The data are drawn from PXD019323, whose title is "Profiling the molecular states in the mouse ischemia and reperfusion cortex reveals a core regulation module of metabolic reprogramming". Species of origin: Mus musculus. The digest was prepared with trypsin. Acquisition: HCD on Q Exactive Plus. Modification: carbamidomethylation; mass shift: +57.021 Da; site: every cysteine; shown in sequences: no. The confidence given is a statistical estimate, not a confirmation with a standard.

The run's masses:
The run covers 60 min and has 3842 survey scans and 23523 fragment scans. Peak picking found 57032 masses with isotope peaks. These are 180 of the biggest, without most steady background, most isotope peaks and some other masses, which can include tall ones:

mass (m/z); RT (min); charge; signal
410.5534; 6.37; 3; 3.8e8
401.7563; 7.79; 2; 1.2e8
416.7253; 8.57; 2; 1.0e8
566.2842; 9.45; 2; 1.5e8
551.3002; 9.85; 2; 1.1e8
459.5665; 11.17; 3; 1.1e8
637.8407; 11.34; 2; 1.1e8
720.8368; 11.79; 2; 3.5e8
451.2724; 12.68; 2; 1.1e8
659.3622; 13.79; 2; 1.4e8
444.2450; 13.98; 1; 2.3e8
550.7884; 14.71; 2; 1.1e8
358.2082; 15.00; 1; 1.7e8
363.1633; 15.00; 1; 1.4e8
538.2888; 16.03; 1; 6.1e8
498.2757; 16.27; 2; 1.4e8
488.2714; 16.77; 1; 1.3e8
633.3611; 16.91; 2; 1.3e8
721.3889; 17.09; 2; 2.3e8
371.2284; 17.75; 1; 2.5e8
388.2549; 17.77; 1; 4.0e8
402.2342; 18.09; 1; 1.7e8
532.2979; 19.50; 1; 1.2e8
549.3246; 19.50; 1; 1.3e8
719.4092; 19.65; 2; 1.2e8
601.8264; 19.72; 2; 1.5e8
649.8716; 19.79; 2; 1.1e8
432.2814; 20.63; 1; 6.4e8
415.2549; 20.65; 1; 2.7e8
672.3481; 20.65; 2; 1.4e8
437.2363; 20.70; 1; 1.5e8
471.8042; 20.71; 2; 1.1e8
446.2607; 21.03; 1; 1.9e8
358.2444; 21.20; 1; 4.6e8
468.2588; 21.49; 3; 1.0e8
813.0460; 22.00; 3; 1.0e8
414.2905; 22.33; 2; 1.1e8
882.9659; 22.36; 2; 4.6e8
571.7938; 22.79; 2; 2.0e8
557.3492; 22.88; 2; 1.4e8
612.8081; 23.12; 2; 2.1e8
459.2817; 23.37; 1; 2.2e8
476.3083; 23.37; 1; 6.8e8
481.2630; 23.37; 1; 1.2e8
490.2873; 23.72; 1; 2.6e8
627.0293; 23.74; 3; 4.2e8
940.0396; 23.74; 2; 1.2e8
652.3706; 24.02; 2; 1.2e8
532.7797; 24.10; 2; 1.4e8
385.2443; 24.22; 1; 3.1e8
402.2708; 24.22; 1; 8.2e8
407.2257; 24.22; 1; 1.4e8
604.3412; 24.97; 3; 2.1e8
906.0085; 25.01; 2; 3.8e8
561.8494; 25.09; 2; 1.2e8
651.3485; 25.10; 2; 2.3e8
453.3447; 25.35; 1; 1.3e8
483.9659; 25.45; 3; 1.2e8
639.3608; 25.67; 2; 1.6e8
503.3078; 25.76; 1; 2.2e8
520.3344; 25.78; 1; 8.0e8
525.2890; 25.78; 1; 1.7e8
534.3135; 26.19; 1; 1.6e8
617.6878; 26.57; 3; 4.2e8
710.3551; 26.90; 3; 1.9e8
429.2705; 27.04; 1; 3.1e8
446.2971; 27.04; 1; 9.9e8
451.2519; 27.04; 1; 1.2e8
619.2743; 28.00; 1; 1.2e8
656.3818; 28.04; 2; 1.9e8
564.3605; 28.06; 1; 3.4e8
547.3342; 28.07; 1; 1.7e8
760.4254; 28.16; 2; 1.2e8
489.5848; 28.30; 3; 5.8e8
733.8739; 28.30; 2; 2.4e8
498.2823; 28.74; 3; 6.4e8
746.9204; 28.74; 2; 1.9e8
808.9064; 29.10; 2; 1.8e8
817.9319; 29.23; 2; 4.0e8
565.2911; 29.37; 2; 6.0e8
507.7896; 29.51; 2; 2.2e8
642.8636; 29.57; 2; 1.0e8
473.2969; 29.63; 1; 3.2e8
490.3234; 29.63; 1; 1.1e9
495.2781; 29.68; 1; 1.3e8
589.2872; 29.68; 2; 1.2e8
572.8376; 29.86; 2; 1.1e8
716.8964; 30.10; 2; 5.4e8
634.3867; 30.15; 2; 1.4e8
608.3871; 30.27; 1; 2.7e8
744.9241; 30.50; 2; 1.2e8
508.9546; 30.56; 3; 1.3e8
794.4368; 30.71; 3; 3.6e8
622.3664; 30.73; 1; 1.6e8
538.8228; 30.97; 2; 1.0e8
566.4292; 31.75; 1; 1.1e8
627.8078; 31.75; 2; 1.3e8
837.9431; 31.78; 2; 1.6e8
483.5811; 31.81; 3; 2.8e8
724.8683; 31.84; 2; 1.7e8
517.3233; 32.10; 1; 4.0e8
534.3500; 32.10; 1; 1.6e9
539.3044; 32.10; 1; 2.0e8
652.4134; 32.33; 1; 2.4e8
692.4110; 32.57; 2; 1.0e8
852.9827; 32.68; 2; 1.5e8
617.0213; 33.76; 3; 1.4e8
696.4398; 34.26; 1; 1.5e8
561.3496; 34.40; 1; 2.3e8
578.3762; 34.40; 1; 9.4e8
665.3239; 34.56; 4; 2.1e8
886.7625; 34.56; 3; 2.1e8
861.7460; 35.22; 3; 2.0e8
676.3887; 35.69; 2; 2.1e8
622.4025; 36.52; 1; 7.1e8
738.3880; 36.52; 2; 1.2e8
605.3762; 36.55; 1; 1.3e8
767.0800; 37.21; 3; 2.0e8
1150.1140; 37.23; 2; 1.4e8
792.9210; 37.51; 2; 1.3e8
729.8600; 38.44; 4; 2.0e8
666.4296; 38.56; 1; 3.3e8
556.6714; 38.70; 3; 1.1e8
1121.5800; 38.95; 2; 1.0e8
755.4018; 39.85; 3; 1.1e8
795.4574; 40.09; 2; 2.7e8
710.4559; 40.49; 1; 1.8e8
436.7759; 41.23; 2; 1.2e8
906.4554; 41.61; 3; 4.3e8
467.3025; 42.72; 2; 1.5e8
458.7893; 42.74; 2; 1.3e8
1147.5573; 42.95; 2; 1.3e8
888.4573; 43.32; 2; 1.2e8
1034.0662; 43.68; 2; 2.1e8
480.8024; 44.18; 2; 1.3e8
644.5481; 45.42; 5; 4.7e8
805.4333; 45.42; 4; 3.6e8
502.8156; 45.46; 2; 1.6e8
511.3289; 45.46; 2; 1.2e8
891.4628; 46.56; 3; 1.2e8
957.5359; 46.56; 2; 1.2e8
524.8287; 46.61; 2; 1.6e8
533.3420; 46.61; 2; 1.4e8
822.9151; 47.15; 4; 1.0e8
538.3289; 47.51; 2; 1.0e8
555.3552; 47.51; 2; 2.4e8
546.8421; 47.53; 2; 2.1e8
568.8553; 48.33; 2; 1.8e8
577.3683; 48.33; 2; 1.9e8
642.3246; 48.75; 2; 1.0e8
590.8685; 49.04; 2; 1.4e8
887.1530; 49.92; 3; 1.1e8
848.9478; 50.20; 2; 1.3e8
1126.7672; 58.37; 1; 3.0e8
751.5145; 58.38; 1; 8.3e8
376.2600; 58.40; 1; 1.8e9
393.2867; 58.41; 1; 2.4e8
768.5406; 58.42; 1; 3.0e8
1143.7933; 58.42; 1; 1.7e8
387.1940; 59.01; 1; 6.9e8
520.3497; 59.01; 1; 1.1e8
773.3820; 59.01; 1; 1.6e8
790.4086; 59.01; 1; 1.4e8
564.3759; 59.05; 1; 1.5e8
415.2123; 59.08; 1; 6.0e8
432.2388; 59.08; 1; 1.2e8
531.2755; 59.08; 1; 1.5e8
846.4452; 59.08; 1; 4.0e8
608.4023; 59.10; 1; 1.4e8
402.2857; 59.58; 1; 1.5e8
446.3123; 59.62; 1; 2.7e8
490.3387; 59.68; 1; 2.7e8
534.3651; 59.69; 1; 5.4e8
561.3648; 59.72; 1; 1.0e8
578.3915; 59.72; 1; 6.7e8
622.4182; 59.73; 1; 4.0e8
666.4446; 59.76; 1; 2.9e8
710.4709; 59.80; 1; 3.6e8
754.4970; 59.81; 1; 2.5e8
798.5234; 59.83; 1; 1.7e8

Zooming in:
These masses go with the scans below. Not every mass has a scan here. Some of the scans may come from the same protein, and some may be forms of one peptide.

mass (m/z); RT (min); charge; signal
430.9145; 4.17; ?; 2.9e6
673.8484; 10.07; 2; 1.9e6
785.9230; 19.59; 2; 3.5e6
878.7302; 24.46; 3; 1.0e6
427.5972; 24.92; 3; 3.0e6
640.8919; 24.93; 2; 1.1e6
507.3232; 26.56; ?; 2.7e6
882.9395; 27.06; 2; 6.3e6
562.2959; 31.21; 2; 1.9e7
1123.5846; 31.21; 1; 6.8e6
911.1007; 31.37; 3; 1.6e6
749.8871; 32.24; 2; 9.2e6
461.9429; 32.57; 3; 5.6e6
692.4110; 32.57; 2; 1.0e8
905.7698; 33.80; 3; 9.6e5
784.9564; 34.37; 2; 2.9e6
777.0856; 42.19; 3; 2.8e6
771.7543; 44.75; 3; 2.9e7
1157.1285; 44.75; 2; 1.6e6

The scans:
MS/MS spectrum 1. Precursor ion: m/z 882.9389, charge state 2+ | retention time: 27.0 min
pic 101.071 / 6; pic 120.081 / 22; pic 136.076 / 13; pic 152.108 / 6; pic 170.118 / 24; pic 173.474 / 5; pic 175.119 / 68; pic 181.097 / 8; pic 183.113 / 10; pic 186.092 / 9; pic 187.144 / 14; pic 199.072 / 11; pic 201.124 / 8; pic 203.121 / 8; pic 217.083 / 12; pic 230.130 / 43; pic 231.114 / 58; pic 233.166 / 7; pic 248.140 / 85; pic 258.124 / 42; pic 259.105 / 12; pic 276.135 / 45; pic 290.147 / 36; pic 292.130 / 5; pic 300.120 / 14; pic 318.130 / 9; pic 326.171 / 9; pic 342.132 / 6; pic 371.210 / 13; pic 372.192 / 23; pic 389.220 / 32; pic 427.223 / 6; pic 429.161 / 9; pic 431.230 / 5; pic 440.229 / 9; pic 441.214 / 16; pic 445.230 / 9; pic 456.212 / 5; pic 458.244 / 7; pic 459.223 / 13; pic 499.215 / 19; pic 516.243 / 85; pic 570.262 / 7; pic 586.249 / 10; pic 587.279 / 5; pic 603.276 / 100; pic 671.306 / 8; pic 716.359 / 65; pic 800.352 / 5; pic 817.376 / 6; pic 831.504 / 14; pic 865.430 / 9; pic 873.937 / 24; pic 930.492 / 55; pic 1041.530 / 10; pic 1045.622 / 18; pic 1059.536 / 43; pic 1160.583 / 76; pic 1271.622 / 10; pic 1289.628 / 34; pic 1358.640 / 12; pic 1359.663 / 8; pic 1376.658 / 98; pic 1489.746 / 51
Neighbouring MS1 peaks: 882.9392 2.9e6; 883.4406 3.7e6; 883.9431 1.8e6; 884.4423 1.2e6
Marked peaks:
* 175.119 = y1
* 290.147 = y2
* 516.243 = y4
* 603.276 = y5
* 716.359 = y6
* 930.492 = y7
* 1059.536 = y8
* 1160.583 = y9
* 1289.628 = y10
* 1376.658 = y11
* 1489.746 = y12
* 276.135 = b2
* 389.220 = b3
* 499.215 = y4-NH3
* 586.249 = y5-NH3
* 1041.530 = y8-H2O
* 1271.622 = y10-H2O
* 1358.640 = y11-H2O
* 258.124 = b2-H2O
* 259.105 = b2-NH3
* 371.210 = b3-H2O
* 372.192 = b3-NH3
* 458.244 = b4-H2O
* 459.223 = b4-NH3
* 587.279 = b5-H2O
* 817.376 = b7-H2O
* 101.071 = a1
* 248.140 = a2
* 873.937 = prec-H2O 2+
* 183.113 = internal-LS-H2O
* 199.072 = internal-SE-H2O
* 201.124 = internal-LS
* 217.083 = internal-SE
* 300.120 = internal-SET-H2O
* 318.130 = internal-SET
* 342.132 = internal-PED
* 427.223 = internal-LSPE
* 429.161 = internal-SPED
* 445.230 = internal-TEK(+86.04)
* 120.081 = F immonium
Candidate peptides: {"QFLSETEK(+86.04)LSPEDR": "90%"}

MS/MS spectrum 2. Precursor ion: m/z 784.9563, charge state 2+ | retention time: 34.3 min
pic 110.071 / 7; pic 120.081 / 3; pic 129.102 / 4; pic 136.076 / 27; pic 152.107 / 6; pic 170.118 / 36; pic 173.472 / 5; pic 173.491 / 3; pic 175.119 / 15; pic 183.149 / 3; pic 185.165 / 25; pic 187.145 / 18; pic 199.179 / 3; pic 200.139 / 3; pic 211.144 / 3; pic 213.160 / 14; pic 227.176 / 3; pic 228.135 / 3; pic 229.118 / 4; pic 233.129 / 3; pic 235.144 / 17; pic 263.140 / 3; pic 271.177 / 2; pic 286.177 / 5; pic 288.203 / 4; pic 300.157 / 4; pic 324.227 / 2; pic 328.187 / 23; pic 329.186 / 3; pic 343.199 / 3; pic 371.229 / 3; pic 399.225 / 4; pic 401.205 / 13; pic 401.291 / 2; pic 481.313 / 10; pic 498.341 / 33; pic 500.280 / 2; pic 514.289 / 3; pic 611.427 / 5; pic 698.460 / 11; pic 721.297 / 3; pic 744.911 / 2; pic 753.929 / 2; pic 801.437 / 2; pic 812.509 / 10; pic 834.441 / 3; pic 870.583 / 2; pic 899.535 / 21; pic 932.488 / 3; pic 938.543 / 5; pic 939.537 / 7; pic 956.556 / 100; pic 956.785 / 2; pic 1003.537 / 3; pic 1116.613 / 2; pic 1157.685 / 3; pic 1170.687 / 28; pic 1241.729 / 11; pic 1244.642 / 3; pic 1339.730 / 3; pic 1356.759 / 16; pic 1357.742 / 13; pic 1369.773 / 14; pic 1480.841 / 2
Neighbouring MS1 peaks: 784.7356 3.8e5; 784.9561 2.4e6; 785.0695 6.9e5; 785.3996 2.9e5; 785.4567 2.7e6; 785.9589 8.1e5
Marked peaks:
* 175.119 = y1
* 288.203 = y2
* 401.291 = y3
* 498.341 = y4
* 611.427 = y5
* 698.460 = y6
* 812.509 = y7
* 899.535 = y8
* 956.556 = y9
* 1170.687 = y10
* 1241.729 = y11
* 1356.759 = y12
* 213.160 = b2
* 328.187 = b3
* 399.225 = b4
* 271.177 = y2-NH3
* 481.313 = y4-NH3
* 938.543 = y9-H2O
* 939.537 = y9-NH3
* 1339.730 = y12-NH3
* 185.165 = a2
* 371.229 = a4
* 183.149 = internal-LP-CO
* 199.179 = internal-LL-CO
* 211.144 = internal-LP
* 227.176 = internal-LL
* 229.118 = internal-LD
* 286.177 = internal-AK(+86.04)
* 300.157 = internal-LDA
* 324.227 = internal-LPL
* 343.199 = internal-AK(+86.04)G
* 401.205 = internal-DAK(+86.04)
* 514.289 = internal-LDAK(+86.04)
Candidate peptides: {"VLDAK(+86.04)GSNSLPLLR": "90%"}

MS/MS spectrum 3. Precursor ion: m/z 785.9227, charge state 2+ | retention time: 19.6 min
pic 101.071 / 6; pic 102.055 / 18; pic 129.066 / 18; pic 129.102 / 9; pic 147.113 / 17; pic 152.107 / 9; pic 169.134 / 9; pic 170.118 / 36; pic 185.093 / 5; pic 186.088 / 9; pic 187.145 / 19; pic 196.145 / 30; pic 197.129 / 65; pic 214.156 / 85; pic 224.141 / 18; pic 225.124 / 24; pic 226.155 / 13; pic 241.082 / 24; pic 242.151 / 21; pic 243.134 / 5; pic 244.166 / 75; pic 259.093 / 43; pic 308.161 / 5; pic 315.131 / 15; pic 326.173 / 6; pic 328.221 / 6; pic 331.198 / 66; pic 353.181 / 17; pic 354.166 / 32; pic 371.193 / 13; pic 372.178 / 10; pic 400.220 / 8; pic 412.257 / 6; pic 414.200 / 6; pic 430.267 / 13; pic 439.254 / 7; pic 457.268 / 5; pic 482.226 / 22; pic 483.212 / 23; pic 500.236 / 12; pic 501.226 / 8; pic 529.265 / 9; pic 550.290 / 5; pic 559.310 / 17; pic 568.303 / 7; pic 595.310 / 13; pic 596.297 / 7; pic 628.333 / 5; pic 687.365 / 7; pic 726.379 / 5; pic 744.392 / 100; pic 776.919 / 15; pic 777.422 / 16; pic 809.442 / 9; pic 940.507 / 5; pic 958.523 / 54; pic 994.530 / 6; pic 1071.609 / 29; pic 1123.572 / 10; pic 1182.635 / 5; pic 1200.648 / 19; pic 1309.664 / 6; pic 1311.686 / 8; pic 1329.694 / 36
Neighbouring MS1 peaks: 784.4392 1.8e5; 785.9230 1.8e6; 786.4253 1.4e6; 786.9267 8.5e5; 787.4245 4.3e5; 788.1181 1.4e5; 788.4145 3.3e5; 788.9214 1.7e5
Marked peaks:
* 147.113 = y1
* 244.166 = y2
* 331.198 = y3
* 430.267 = y4
* 559.310 = y5
* 687.365 = y6
* 744.392 = y7
* 958.523 = y8
* 1071.609 = y9
* 1200.648 = y10
* 1329.694 = y11
* 242.151 = b2
* 371.193 = b3
* 500.236 = b4
* 129.102 = y1-H2O
* 226.155 = y2-H2O
* 412.257 = y4-H2O
* 726.379 = y7-H2O
* 940.507 = y8-H2O
* 1182.635 = y10-H2O
* 1311.686 = y11-H2O
* 224.141 = b2-H2O
* 225.124 = b2-NH3
* 353.181 = b3-H2O
* 354.166 = b3-NH3
* 482.226 = b4-H2O
* 483.212 = b4-NH3
* 595.310 = b5-H2O
* 596.297 = b5-NH3
* 809.442 = b6-H2O
* 994.530 = b8-H2O
* 1123.572 = b9-H2O
* 1309.664 = b11-H2O
* 101.071 = a1
* 214.156 = a2
* 776.919 = prec-H2O 2+
* 185.093 = internal-SP
* 186.088 = internal-GQ
* 241.082 = internal-EE-H2O
* 243.134 = internal-IE
* 259.093 = internal-EE
* 315.131 = internal-GQE
* 328.221 = internal-LK(+86.04)
* 372.178 = internal-IEE
* 400.220 = internal-K(+86.04)GQ
* 414.200 = internal-GQEV
* 439.254 = internal-ELK(+86.04)-H2O
* 457.268 = internal-ELK(+86.04)
* 529.265 = internal-K(+86.04)GQE
* 102.055 = E immonium
* 777.422 = prec-H2O 2+ isotope
Candidate peptides: {"QIEELK(+86.04)GQEVSPK": "90%"}

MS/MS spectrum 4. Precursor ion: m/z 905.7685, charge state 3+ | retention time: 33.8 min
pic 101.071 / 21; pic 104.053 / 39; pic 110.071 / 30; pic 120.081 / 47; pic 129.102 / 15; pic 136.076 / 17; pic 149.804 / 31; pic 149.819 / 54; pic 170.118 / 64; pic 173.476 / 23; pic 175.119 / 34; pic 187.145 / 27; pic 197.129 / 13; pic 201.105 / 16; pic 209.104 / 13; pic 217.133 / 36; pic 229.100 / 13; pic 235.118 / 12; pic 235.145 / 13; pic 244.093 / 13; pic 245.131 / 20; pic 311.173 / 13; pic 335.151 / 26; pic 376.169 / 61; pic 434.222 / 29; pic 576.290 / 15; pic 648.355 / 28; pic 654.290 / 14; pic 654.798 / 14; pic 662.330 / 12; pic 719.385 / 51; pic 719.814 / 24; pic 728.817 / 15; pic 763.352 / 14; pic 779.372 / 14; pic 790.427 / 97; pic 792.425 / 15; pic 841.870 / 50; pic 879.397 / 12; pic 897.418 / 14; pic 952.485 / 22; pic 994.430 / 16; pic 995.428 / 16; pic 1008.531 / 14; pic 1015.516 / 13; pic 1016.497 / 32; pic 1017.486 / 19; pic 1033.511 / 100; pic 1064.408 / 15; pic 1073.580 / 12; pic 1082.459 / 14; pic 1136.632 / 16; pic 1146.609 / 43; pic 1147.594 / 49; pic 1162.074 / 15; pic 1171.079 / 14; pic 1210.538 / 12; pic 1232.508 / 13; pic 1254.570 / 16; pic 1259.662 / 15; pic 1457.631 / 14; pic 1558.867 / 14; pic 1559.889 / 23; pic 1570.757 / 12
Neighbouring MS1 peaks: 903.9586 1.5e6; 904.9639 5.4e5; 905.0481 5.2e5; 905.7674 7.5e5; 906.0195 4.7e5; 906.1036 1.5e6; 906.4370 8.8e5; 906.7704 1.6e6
Marked peaks:
* 175.119 = y1
* 335.151 = y2
* 434.222 = y3
* 648.355 = y4
* 719.385 = y5
* 790.427 = y6
* 1033.511 = y8
* 1146.609 = y9
* 1259.662 = y10
* 229.100 = b2
* 376.169 = b3
* 1254.570 = b12
* 728.817 = b14 2+
* 1015.516 = y8-H2O
* 1016.497 = y8-NH3
* 1162.074 = y21-NH3 2+
* 719.814 = b14-H2O 2+
* 897.418 = b17-NH3 2+
* 201.105 = a2
* 197.129 = internal-PV
* 217.133 = internal-PF-CO
* 244.093 = internal-QD
* 245.131 = internal-PF
* 311.173 = internal-PVN
* 576.290 = internal-PVNHGA
* 101.071 = Q immonium
* 104.053 = M immonium
* 110.071 = H immonium
* 120.081 = F immonium
Candidate peptides: {"MPFPVNHGASSEDSLLQDAAK(+86.04)VCR": "90%"}

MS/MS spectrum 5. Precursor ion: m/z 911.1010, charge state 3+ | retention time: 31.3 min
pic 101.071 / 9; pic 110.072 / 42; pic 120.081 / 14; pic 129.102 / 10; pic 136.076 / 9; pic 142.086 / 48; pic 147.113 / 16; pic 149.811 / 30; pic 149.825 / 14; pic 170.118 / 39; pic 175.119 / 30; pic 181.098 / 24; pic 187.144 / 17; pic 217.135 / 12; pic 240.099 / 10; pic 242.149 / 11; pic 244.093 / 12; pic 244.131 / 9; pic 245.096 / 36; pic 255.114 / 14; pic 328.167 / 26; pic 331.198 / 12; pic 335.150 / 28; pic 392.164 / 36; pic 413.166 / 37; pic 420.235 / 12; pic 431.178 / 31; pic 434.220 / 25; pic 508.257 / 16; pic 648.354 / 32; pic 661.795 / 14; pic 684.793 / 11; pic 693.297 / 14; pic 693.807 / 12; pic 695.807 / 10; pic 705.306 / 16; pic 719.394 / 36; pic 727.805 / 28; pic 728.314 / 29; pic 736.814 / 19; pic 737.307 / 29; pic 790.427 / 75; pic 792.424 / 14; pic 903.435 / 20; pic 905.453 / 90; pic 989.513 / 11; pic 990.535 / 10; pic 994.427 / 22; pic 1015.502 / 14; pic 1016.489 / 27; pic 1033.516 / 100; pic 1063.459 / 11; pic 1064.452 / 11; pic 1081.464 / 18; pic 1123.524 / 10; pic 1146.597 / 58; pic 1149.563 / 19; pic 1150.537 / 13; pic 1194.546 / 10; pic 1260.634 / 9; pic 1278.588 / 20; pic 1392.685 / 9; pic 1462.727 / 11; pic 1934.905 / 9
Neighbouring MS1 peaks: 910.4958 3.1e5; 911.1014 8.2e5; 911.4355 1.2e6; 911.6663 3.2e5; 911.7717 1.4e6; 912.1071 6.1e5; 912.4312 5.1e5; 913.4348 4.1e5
Against scan 4, this peptide measures about 16.00 Da heavier. Recurring here: that scan's y1, y2, y3, y4, y5, y6, y8 and y9. Shifted by that mass, divided by the ion's charge: that scan's b2 to 245.096, b3 to 392.164, b14 2+ to 736.814.
Marked peaks:
* 175.119 = y1
* 335.150 = y2
* 434.220 = y3
* 648.354 = y4
* 719.394 = y5
* 790.427 = y6
* 905.453 = y7
* 1033.516 = y8
* 1146.597 = y9
* 1015.502 = y18 2+
* 245.096 = b2
* 392.164 = b3
* 693.297 = b13 2+
* 736.814 = b14 2+
* 1016.489 = y8-NH3
* 508.257 = y8-H2O 2+
* 181.098 = b2-CH4SO
* 328.167 = b3-CH4SO
* 727.805 = b14-H2O 2+
* 242.149 = internal-LQ
* 244.093 = internal-QD
* 101.071 = Q immonium
* 110.072 = H immonium
* 120.081 = F immonium
Candidate peptides: {"M(+15.99)PFPVNHGASSEDSLLQDAAK(+86.04)VCR": "90%"}

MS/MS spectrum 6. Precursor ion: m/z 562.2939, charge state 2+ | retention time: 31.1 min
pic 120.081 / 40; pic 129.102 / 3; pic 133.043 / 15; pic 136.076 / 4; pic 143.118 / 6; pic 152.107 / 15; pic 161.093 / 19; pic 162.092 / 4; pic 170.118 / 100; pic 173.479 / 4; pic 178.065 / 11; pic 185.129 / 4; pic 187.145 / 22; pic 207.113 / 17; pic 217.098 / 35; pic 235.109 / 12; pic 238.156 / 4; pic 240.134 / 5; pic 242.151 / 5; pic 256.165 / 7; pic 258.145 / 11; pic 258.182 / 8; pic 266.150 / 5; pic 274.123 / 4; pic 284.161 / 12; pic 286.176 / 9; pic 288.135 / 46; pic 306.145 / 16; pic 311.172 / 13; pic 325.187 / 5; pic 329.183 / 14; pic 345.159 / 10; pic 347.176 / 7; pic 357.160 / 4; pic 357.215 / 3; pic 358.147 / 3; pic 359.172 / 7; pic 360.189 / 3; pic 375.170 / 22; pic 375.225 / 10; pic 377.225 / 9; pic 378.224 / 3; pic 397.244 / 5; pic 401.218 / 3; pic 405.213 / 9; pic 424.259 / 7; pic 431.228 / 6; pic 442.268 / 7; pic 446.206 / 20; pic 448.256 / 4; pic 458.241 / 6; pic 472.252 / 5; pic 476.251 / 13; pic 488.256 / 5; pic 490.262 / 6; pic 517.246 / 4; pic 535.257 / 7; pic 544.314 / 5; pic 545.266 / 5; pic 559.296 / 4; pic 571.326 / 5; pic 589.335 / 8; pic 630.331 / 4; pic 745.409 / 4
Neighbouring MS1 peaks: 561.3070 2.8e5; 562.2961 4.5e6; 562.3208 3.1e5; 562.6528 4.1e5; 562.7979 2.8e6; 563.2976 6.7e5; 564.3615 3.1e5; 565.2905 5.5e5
Marked peaks:
* 161.093 = y2
* 375.225 = y3
* 535.257 = y4
* 360.189 = y6 2+
* 235.109 = b2
* 306.145 = b3
* 405.213 = b4
* 476.251 = b5
* 589.335 = b6
* 357.215 = y3-H2O
* 517.246 = y4-H2O
* 401.218 = y7-NH3 2+
* 217.098 = b2-H2O
* 288.135 = b3-H2O
* 458.241 = b5-H2O
* 571.326 = b6-H2O
* 207.113 = a2
* 448.256 = a5
* 240.134 = internal-SAV-H2O
* 242.151 = internal-AVA
* 258.145 = internal-SAV
* 329.183 = internal-SAVA
* 345.159 = internal-ALC
* 446.206 = internal-CK(+86.04)A
* 488.256 = internal-LCK(+86.04)
* 559.296 = internal-ALCK(+86.04)
* 120.081 = F immonium
* 133.043 = C(cam) immonium
Candidate peptides: {"FSAVALCK(+86.04)AA": "90%"}

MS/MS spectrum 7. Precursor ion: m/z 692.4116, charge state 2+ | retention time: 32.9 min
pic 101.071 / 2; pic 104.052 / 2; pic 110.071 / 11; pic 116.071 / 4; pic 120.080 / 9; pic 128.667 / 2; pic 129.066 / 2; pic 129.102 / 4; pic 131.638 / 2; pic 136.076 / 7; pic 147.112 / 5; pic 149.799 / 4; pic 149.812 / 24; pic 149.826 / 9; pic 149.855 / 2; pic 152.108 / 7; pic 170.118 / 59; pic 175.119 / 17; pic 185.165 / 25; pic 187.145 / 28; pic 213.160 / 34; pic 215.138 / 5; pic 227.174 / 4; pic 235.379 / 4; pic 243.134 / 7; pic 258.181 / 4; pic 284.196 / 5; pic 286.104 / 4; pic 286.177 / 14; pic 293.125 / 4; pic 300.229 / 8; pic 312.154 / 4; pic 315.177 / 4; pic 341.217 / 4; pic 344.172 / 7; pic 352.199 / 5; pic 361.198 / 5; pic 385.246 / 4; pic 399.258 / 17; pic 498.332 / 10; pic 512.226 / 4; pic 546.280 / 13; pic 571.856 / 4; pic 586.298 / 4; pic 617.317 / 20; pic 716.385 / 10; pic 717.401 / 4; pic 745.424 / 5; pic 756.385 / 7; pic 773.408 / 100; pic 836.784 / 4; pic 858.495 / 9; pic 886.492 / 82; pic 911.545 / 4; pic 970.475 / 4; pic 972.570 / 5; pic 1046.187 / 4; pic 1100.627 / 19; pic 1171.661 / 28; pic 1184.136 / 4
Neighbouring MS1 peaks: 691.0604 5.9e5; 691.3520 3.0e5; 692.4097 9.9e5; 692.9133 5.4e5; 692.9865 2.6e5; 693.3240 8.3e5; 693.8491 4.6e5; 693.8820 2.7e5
Marked peaks:
* 175.119 = y1
* 361.198 = y2
* 546.280 = y4
* 617.317 = y5
* 716.385 = y6
* 773.408 = y7
* 886.492 = y8
* 1100.627 = y9
* 1171.661 = y10
* 213.160 = b2
* 284.196 = b3
* 498.332 = b4
* 344.172 = y2-NH3
* 756.385 = y7-NH3
* 185.165 = a2
* 129.066 = internal-AG
* 258.181 = internal-AK(+86.04)-CO
* 286.177 = internal-AK(+86.04)
* 341.217 = internal-LGVA
* 385.246 = internal-K(+86.04)LG
* 399.258 = internal-LAK(+86.04)
* 101.071 = Q immonium
Candidate peptides: {"VLAK(+86.04)LGVAGQWR": "90%"}

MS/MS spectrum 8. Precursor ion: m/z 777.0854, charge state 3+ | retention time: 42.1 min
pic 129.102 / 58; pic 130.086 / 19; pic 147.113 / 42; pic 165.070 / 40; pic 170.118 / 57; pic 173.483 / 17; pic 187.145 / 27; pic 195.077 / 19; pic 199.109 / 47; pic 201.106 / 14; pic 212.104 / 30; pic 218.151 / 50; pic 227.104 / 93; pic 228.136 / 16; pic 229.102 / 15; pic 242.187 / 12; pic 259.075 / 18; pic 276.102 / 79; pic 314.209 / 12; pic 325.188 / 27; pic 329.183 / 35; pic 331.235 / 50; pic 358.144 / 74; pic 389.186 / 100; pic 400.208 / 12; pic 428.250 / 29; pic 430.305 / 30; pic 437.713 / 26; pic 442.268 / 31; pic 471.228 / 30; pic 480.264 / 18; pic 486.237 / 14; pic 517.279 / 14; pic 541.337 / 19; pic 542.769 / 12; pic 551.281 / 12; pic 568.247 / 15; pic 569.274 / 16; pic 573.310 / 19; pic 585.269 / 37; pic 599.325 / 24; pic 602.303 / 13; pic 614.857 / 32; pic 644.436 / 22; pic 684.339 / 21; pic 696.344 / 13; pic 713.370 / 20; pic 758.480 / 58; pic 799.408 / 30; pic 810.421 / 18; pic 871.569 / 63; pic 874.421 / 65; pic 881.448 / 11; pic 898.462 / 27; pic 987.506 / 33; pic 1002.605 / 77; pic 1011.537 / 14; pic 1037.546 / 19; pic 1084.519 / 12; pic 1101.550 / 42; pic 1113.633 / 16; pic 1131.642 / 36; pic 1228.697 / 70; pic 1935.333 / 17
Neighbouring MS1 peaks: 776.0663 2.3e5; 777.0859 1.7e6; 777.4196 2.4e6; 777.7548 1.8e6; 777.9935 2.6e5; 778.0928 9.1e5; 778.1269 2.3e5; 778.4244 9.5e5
Marked peaks:
* 147.113 = y1
* 218.151 = y2
* 331.235 = y3
* 430.305 = y4
* 644.436 = y5
* 758.480 = y6
* 871.569 = y7
* 1002.605 = y8
* 1131.642 = y9
* 1228.697 = y10
* 614.857 = y10 2+
* 276.102 = b2
* 389.186 = b3
* 517.279 = b4
* 874.421 = b7
* 437.713 = b7 2+
* 987.506 = b8
* 1101.550 = b9
* 551.281 = b9 2+
* 129.102 = y1-H2O
* 130.086 = y1-NH3
* 314.209 = y3-NH3
* 1113.633 = y9-H2O
* 898.462 = y15-NH3 2+
* 212.104 = b2-CH4SO
* 259.075 = b2-NH3
* 325.188 = b3-CH4SO
* 810.421 = b7-CH4SO
* 1037.546 = b9-CH4SO
* 1084.519 = b9-NH3
* 542.769 = b9-NH3 2+
* 199.109 = internal-PE-CO
* 201.106 = internal-PM-CO
* 227.104 = internal-PE
* 228.136 = internal-IN
* 229.102 = internal-PM
* 242.187 = internal-LK
* 329.183 = internal-NK(+86.04)
* 358.144 = internal-PME
* 428.250 = internal-NK(+86.04)V
* 442.268 = internal-LNK(+86.04)
* 471.228 = internal-PMEI
* 486.237 = internal-KPME
* 541.337 = internal-LNK(+86.04)V
* 573.310 = internal-MLNK(+86.04)
* 585.269 = internal-PMEIN
* 799.408 = internal-PEMLNK(+86.04)
Candidate peptides: {"M(+15.99)QLKPMEINPEMLNK(+86.04)VLAK": "90%"}

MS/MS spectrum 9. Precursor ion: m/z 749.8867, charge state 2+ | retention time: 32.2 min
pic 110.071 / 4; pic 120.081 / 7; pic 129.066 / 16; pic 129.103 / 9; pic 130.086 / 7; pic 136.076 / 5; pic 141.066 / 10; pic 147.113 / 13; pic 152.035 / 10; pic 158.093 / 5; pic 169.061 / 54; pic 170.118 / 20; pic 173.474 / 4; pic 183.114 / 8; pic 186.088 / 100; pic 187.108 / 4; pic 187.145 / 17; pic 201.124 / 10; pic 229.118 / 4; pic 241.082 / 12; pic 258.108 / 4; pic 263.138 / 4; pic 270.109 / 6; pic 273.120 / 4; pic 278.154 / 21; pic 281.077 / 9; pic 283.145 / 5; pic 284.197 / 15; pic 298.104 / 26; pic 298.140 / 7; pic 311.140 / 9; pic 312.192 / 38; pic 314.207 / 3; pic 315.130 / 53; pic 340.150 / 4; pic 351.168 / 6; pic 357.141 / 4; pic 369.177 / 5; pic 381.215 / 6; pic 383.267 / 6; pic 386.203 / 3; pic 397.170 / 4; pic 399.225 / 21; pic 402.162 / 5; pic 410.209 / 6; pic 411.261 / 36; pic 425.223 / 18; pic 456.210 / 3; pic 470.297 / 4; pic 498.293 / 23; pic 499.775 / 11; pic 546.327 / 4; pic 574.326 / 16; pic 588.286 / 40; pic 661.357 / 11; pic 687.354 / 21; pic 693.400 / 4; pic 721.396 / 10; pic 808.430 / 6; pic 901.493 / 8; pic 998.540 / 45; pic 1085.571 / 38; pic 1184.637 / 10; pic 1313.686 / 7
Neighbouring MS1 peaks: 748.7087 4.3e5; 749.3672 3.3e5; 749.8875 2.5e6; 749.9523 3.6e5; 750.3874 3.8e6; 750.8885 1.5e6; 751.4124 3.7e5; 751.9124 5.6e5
Marked peaks:
* 147.113 = y1
* 278.154 = y2
* 425.223 = y3
* 588.286 = y4
* 687.354 = y5
* 901.493 = y6
* 998.540 = y7
* 499.775 = y7 2+
* 1085.571 = y8
* 1184.637 = y9
* 1313.686 = y10
* 186.088 = b2
* 315.130 = b3
* 129.103 = y1-H2O
* 130.086 = y1-NH3
* 169.061 = b2-NH3
* 298.104 = b3-NH3
* 397.170 = b4-NH3
* 158.093 = a2
* 187.108 = internal-VS
* 201.124 = internal-EV-CO
* 229.118 = internal-EV
* 258.108 = internal-QE
* 263.138 = internal-VY
* 283.145 = internal-YF-CO
* 284.197 = internal-PK(+86.04)-CO
* 311.140 = internal-YF
* 312.192 = internal-PK(+86.04)
* 314.207 = internal-K(+86.04)V
* 381.215 = internal-SPK(+86.04)-H2O
* 399.225 = internal-SPK(+86.04)
* 410.209 = internal-VYF
* 411.261 = internal-PK(+86.04)V
* 498.293 = internal-VSPK(+86.04)
* 574.326 = internal-PK(+86.04)VY
* 721.396 = internal-PK(+86.04)VYF
* 120.081 = F immonium
* 136.076 = Y immonium
Candidate peptides: {"GQEVSPK(+86.04)VYFMK": "90%"}

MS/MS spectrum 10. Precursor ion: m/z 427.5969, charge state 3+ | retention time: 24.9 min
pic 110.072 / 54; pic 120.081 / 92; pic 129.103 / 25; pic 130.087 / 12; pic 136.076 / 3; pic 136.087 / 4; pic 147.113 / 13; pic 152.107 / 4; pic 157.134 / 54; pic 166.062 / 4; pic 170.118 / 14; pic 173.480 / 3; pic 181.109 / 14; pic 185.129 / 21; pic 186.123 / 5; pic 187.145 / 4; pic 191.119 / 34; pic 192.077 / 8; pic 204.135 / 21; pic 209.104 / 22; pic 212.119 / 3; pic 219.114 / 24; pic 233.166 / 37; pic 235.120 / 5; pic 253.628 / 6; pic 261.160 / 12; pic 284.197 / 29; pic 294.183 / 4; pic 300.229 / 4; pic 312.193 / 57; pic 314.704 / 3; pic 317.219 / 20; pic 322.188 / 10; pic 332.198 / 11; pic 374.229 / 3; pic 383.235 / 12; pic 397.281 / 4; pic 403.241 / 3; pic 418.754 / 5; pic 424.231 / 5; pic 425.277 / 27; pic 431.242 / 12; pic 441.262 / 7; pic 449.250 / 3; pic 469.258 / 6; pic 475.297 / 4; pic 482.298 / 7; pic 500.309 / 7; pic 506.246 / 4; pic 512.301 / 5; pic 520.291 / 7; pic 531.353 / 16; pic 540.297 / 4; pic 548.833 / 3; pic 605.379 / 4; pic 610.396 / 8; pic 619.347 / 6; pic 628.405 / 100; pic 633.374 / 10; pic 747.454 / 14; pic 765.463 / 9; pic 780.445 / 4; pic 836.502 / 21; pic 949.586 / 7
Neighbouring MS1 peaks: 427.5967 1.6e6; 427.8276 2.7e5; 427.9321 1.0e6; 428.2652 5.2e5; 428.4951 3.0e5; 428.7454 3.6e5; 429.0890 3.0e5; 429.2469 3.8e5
Marked peaks:
* 147.113 = y1
* 204.135 = y2
* 317.219 = y3
* 531.353 = y4
* 628.405 = y5
* 314.704 = y5 2+
* 765.463 = y6
* 383.235 = y6 2+
* 836.502 = y7
* 418.754 = y7 2+
* 949.586 = y8
* 475.297 = y8 2+
* 548.833 = y9 2+
* 185.129 = b2
* 332.198 = b3
* 129.103 = y1-H2O
* 130.087 = y1-NH3
* 186.123 = y2-H2O
* 157.134 = a2
* 181.109 = internal-AH-CO
* 191.119 = internal-AF-CO
* 209.104 = internal-AH
* 219.114 = internal-AF
* 233.166 = internal-FI-CO
* 235.120 = internal-HP
* 261.160 = internal-FI
* 284.197 = internal-PK(+86.04)-CO
* 312.193 = internal-PK(+86.04)
* 322.188 = internal-IAH
* 425.277 = internal-PK(+86.04)L
* 449.250 = internal-HPK(+86.04)
* 469.258 = internal-FIAH
* 482.298 = internal-PK(+86.04)LG
* 520.291 = internal-AHPK(+86.04)
* 110.072 = H immonium
* 120.081 = F immonium
Candidate peptides: {"LAFIAHPK(+86.04)LGK": "90%"}

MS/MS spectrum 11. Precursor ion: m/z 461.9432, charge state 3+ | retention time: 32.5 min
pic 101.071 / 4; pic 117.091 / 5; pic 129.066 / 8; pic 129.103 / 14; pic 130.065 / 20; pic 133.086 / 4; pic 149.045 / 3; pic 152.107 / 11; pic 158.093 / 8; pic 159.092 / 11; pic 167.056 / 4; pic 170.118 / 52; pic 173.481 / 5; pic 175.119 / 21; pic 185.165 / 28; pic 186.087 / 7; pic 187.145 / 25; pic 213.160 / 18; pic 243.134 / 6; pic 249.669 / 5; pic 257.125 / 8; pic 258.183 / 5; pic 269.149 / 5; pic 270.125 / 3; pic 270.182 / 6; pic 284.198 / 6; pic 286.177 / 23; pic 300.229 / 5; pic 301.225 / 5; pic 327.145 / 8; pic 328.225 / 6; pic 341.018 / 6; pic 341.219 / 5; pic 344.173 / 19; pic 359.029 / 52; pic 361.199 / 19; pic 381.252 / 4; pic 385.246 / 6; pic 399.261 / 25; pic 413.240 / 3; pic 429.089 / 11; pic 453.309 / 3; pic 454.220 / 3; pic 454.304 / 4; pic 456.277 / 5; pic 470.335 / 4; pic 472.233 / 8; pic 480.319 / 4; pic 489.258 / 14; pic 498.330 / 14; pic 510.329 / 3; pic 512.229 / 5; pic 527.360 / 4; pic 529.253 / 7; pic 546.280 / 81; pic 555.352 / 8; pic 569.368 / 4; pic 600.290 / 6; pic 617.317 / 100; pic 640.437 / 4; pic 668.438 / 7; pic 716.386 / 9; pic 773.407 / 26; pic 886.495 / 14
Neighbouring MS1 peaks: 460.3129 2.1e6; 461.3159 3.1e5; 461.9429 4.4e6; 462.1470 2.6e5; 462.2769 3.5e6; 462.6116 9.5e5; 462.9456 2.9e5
Same neutral mass as scan 7, in a different charge state and at about the same time. Recurring here: scan 7's b4, y1, y2, y4, y5, y6, y7 and y8.
Marked peaks:
* 175.119 = y1
* 361.199 = y2
* 489.258 = y3
* 546.280 = y4
* 617.317 = y5
* 716.386 = y6
* 773.407 = y7
* 886.495 = y8
* 213.160 = b2
* 284.198 = b3
* 498.330 = b4
* 249.669 = b4 2+
* 668.438 = b6
* 158.093 = y1-NH3
* 344.173 = y2-NH3
* 472.233 = y3-NH3
* 529.253 = y4-NH3
* 600.290 = y5-NH3
* 480.319 = b4-H2O
* 185.165 = a2
* 470.335 = a4
* 640.437 = a6
* 129.066 = internal-AG
* 186.087 = internal-GQ
* 257.125 = internal-AGQ
* 258.183 = internal-AK(+86.04)-CO
* 270.182 = internal-LGV
* 286.177 = internal-AK(+86.04)
* 300.229 = internal-K(+86.04)L-CO
* 328.225 = internal-K(+86.04)L
* 341.219 = internal-LGVA
* 385.246 = internal-K(+86.04)LG
* 399.261 = internal-LAK(+86.04)
* 101.071 = Q immonium
* 159.092 = W immonium
Candidate peptides: {"VLAK(+86.04)LGVAGQWR": "90%"}

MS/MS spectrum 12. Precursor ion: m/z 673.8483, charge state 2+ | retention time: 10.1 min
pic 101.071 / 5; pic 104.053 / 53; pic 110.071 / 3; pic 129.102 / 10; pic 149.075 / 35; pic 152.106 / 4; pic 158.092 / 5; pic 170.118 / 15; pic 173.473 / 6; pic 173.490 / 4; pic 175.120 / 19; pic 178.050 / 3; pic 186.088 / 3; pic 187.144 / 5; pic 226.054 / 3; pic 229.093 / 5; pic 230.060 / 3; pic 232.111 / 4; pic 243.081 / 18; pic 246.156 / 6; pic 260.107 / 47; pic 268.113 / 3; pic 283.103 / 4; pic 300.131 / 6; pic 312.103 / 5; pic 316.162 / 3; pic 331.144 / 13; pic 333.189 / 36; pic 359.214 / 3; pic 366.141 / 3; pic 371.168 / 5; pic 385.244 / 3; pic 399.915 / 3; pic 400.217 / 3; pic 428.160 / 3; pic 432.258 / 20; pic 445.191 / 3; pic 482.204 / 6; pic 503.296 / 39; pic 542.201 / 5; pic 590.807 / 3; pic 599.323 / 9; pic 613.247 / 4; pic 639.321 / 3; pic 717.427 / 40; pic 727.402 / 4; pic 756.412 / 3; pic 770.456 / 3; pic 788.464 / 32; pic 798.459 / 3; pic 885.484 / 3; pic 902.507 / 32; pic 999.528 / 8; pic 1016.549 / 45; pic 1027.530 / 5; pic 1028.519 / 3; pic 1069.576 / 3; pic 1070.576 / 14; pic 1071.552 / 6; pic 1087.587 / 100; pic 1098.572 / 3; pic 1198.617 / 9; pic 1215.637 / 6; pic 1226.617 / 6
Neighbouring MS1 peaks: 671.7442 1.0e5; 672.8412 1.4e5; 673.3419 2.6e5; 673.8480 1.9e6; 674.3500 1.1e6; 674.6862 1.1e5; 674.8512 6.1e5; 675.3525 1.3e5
Marked peaks:
* 175.120 = y1
* 246.156 = y2
* 333.189 = y3
* 432.258 = y4
* 503.296 = y5
* 717.427 = y6
* 359.214 = y6 2+
* 788.464 = y7
* 902.507 = y8
* 1016.549 = y9
* 1087.587 = y10
* 1215.637 = y11
* 260.107 = b2
* 331.144 = b3
* 445.191 = b4
* 158.092 = y1-NH3
* 316.162 = y3-NH3
* 770.456 = y7-H2O
* 885.484 = y8-NH3
* 999.528 = y9-NH3
* 1069.576 = y10-H2O
* 1198.617 = y11-NH3
* 599.323 = y11-H2O 2+
* 243.081 = b2-NH3
* 428.160 = b4-NH3
* 542.201 = b5-NH3
* 232.111 = a2
* 186.088 = internal-AN
* 229.093 = internal-NN
* 300.131 = internal-ANN
* 371.168 = internal-ANNA
* 385.244 = internal-K(+86.04)AV
* 400.217 = internal-NAK(+86.04)
* 101.071 = Q immonium
* 104.053 = M immonium
Candidate peptides: {"MQANNAK(+86.04)AVSAR": "90%"}

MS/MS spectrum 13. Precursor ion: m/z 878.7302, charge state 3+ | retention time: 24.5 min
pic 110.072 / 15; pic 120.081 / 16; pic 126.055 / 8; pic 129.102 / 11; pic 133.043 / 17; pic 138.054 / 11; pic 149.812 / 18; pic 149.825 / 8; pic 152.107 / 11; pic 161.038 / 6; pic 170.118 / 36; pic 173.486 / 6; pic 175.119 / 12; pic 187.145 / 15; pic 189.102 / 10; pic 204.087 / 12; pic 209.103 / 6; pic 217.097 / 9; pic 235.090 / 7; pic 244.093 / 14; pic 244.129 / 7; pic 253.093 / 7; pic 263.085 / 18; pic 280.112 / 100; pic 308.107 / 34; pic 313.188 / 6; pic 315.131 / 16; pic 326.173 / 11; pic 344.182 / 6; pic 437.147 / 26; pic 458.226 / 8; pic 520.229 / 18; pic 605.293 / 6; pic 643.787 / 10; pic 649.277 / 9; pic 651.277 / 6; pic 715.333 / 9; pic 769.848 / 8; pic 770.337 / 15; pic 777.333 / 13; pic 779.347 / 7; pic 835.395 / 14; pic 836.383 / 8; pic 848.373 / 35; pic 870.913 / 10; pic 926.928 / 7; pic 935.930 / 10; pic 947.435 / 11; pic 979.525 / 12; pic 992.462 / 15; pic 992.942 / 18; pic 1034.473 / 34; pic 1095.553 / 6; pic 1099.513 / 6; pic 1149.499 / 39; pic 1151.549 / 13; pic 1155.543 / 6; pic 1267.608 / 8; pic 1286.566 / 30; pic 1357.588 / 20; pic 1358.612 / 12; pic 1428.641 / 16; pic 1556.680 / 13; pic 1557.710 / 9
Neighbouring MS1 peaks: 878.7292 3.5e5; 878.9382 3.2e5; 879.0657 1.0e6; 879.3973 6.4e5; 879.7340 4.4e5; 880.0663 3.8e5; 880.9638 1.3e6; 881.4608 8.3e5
Marked peaks:
* 175.119 = y1
* 520.229 = y4
* 649.277 = y5
* 777.333 = y6
* 848.373 = y7
* 947.435 = y8
* 1034.473 = y9
* 1149.499 = y10
* 1286.566 = y11
* 643.787 = y11 2+
* 1357.588 = y12
* 1428.641 = y13
* 1556.680 = y14
* 835.395 = y15 2+
* 870.913 = y16 2+
* 992.462 = y18 2+
* 1099.513 = y19 2+
* 308.107 = b2
* 437.147 = b3
* 651.277 = b4
* 769.848 = y14-H2O 2+
* 770.337 = y14-NH3 2+
* 926.928 = y17-NH3 2+
* 1155.543 = y20-NH3 2+
* 133.043 = a1
* 280.112 = a2
* 209.103 = internal-AH
* 244.093 = internal-NE
* 253.093 = internal-HD
* 313.188 = internal-AIQ
* 315.131 = internal-NEA
* 326.173 = internal-EK(+86.04)-H2O
* 344.182 = internal-EK(+86.04)
* 458.226 = internal-EK(+86.04)N
* 605.293 = internal-FEK(+86.04)N
* 110.072 = H immonium
* 120.081 = F immonium
Candidate peptides: {"CFEK(+86.04)NEAIQAAHDSVAQEGQCR": "90%"}

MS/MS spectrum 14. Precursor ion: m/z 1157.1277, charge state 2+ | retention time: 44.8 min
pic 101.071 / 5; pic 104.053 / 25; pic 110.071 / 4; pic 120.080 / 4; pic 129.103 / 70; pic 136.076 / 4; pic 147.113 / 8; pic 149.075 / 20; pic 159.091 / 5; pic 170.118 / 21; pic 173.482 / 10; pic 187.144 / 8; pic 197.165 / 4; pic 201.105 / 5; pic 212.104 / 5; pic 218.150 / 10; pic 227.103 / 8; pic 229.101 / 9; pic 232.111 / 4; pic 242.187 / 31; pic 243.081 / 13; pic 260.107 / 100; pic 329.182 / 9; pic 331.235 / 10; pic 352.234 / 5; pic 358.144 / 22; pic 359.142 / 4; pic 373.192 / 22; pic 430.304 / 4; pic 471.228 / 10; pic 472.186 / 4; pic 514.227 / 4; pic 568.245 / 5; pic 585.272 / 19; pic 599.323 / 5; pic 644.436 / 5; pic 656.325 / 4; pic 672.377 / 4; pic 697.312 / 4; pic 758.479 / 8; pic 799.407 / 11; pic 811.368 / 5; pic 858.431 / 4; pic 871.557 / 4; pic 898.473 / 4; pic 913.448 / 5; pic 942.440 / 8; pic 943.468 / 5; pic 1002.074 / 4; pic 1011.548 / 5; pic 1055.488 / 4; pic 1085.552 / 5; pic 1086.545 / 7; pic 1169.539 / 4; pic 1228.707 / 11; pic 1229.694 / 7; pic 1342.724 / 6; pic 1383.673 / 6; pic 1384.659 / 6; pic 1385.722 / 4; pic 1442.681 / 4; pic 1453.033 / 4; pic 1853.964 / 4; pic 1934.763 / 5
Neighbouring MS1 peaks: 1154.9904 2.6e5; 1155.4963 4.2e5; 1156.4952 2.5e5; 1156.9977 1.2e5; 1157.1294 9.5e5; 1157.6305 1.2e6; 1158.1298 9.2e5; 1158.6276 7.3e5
Relative to scan 8, the neutral mass is about 15.99 Da lighter. Shared peaks include scan 8's y1, y2, y3, y4, y5, y6, y7 and y10. Shifted by that mass: that scan's b2 to 260.107, b3 to 373.192, b7 to 858.431, b9 to 1085.552.
Marked peaks:
* 147.113 = y1
* 218.150 = y2
* 331.235 = y3
* 430.304 = y4
* 644.436 = y5
* 758.479 = y6
* 871.557 = y7
* 1228.707 = y10
* 260.107 = b2
* 373.192 = b3
* 858.431 = b7
* 1085.552 = b9
* 656.325 = b11 2+
* 1442.681 = b12
* 129.103 = y1-H2O
* 898.473 = y15-NH3 2+
* 243.081 = b2-NH3
* 232.111 = a2
* 358.144 = internal-PME
* 471.228 = internal-PMEI
* 472.186 = internal-NPEM
* 585.272 = internal-PMEIN
* 799.407 = internal-PEMLNK(+86.04)
* 101.071 = Q immonium
* 104.053 = M immonium
Candidate peptides: {"MQLKPMEINPEMLNK(+86.04)VLAK": "90%"}

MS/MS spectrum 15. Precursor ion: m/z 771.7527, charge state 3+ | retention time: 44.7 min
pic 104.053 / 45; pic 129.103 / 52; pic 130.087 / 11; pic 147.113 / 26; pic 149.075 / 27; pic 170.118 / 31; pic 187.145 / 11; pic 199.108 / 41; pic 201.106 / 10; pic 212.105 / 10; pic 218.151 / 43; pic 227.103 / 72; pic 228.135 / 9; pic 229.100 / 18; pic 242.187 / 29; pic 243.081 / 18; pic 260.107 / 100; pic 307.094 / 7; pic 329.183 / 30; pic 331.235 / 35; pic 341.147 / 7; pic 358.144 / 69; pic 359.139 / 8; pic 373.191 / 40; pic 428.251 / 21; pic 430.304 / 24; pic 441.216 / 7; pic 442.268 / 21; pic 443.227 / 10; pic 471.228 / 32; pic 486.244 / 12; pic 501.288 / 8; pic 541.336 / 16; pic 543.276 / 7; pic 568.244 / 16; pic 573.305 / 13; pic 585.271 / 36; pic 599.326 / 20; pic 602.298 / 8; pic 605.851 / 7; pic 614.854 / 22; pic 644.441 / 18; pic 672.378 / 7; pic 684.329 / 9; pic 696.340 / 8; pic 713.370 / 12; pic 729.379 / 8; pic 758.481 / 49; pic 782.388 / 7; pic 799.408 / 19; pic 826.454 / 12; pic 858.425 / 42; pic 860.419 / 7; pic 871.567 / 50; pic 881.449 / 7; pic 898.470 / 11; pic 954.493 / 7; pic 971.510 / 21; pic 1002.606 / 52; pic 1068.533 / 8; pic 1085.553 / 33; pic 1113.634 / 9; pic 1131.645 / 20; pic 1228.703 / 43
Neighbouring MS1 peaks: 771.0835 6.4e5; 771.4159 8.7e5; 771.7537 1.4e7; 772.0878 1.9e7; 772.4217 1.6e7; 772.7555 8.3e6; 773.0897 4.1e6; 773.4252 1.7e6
The same neutral mass as scan 14, in a different charge state and at about the same time. Recurring here: that scan's y1, y2, y3, y4, y5, y6, y7 and y10.
Marked peaks:
* 147.113 = y1
* 218.151 = y2
* 331.235 = y3
* 430.304 = y4
* 644.441 = y5
* 758.481 = y6
* 871.567 = y7
* 1002.606 = y8
* 1131.645 = y9
* 1228.703 = y10
* 614.854 = y10 2+
* 260.107 = b2
* 373.191 = b3
* 501.288 = b4
* 729.379 = b6
* 858.425 = b7
* 971.510 = b8
* 1085.553 = b9
* 543.276 = b9 2+
* 129.103 = y1-H2O
* 130.087 = y1-NH3
* 1113.634 = y9-H2O
* 605.851 = y10-H2O 2+
* 898.470 = y15-NH3 2+
* 243.081 = b2-NH3
* 1068.533 = b9-NH3
* 199.108 = internal-PE-CO
* 201.106 = internal-PM-CO
* 212.105 = internal-NP
* 227.103 = internal-PE
* 228.135 = internal-IN
* 229.100 = internal-PM
* 242.187 = internal-LK
* 329.183 = internal-NK(+86.04)
* 341.147 = internal-NPE
* 358.144 = internal-PME
* 428.251 = internal-NK(+86.04)V
* 442.268 = internal-LNK(+86.04)
* 471.228 = internal-PMEI
* 541.336 = internal-LNK(+86.04)V
* 573.305 = internal-MLNK(+86.04)
* 585.271 = internal-PMEIN
* 799.408 = internal-PEMLNK(+86.04)
* 104.053 = M immonium
Candidate peptides: {"MQLKPMEINPEMLNK(+86.04)VLAK": "90%"}

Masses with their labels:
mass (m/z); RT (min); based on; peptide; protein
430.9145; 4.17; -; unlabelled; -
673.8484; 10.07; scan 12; MQANNAK(+86.04)AVSAR; Rpl29
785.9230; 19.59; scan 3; QIEELK(+86.04)GQEVSPK; Uchl1
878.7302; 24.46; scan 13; CFEK(+86.04)NEAIQAAHDSVAQEGQCR; Uchl1
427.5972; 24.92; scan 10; LAFIAHPK(+86.04)LGK; Rpl29
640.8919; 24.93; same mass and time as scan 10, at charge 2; LAFIAHPK(+86.04)LGK; Rpl29
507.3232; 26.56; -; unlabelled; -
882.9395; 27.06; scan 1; QFLSETEK(+86.04)LSPEDR; Uchl1
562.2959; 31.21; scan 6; FSAVALCK(+86.04)AA; Uchl1
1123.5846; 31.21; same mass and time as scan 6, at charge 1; FSAVALCK(+86.04)AA; Uchl1
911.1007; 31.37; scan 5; M(+15.99)PFPVNHGASSEDSLLQDAAK(+86.04)VCR; Uchl1
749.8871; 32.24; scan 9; GQEVSPK(+86.04)VYFMK; Uchl1
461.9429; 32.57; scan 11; VLAK(+86.04)LGVAGQWR; Uchl1
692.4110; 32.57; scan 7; VLAK(+86.04)LGVAGQWR; Uchl1
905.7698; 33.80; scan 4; MPFPVNHGASSEDSLLQDAAK(+86.04)VCR; Uchl1
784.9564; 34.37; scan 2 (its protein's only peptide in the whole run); VLDAK(+86.04)GSNSLPLLR; Tmem33 (rests on one peptide)
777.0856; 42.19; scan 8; M(+15.99)QLKPMEINPEMLNK(+86.04)VLAK; Uchl1
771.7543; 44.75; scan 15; MQLKPMEINPEMLNK(+86.04)VLAK; Uchl1
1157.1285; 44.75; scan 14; MQLKPMEINPEMLNK(+86.04)VLAK; Uchl1

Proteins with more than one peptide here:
- Scans 1, 3, 4, 5, 6, 7, 8, 9, 11, 13, 14 and 15: 8 peptides of Ubiquitin carboxyl-terminal hydrolase isozyme L1 (Uchl1, Q9R0P9). These scans cover residues 1-27, 66-83, 116-129, 132-153, 179-202 and 214-223 of its 223 residues.
- Scans 10 and 12: 2 peptides of Large ribosomal subunit protein eL29 (Rpl29, P47915). These scans cover residues 57-68 and 94-104 of its 160 residues.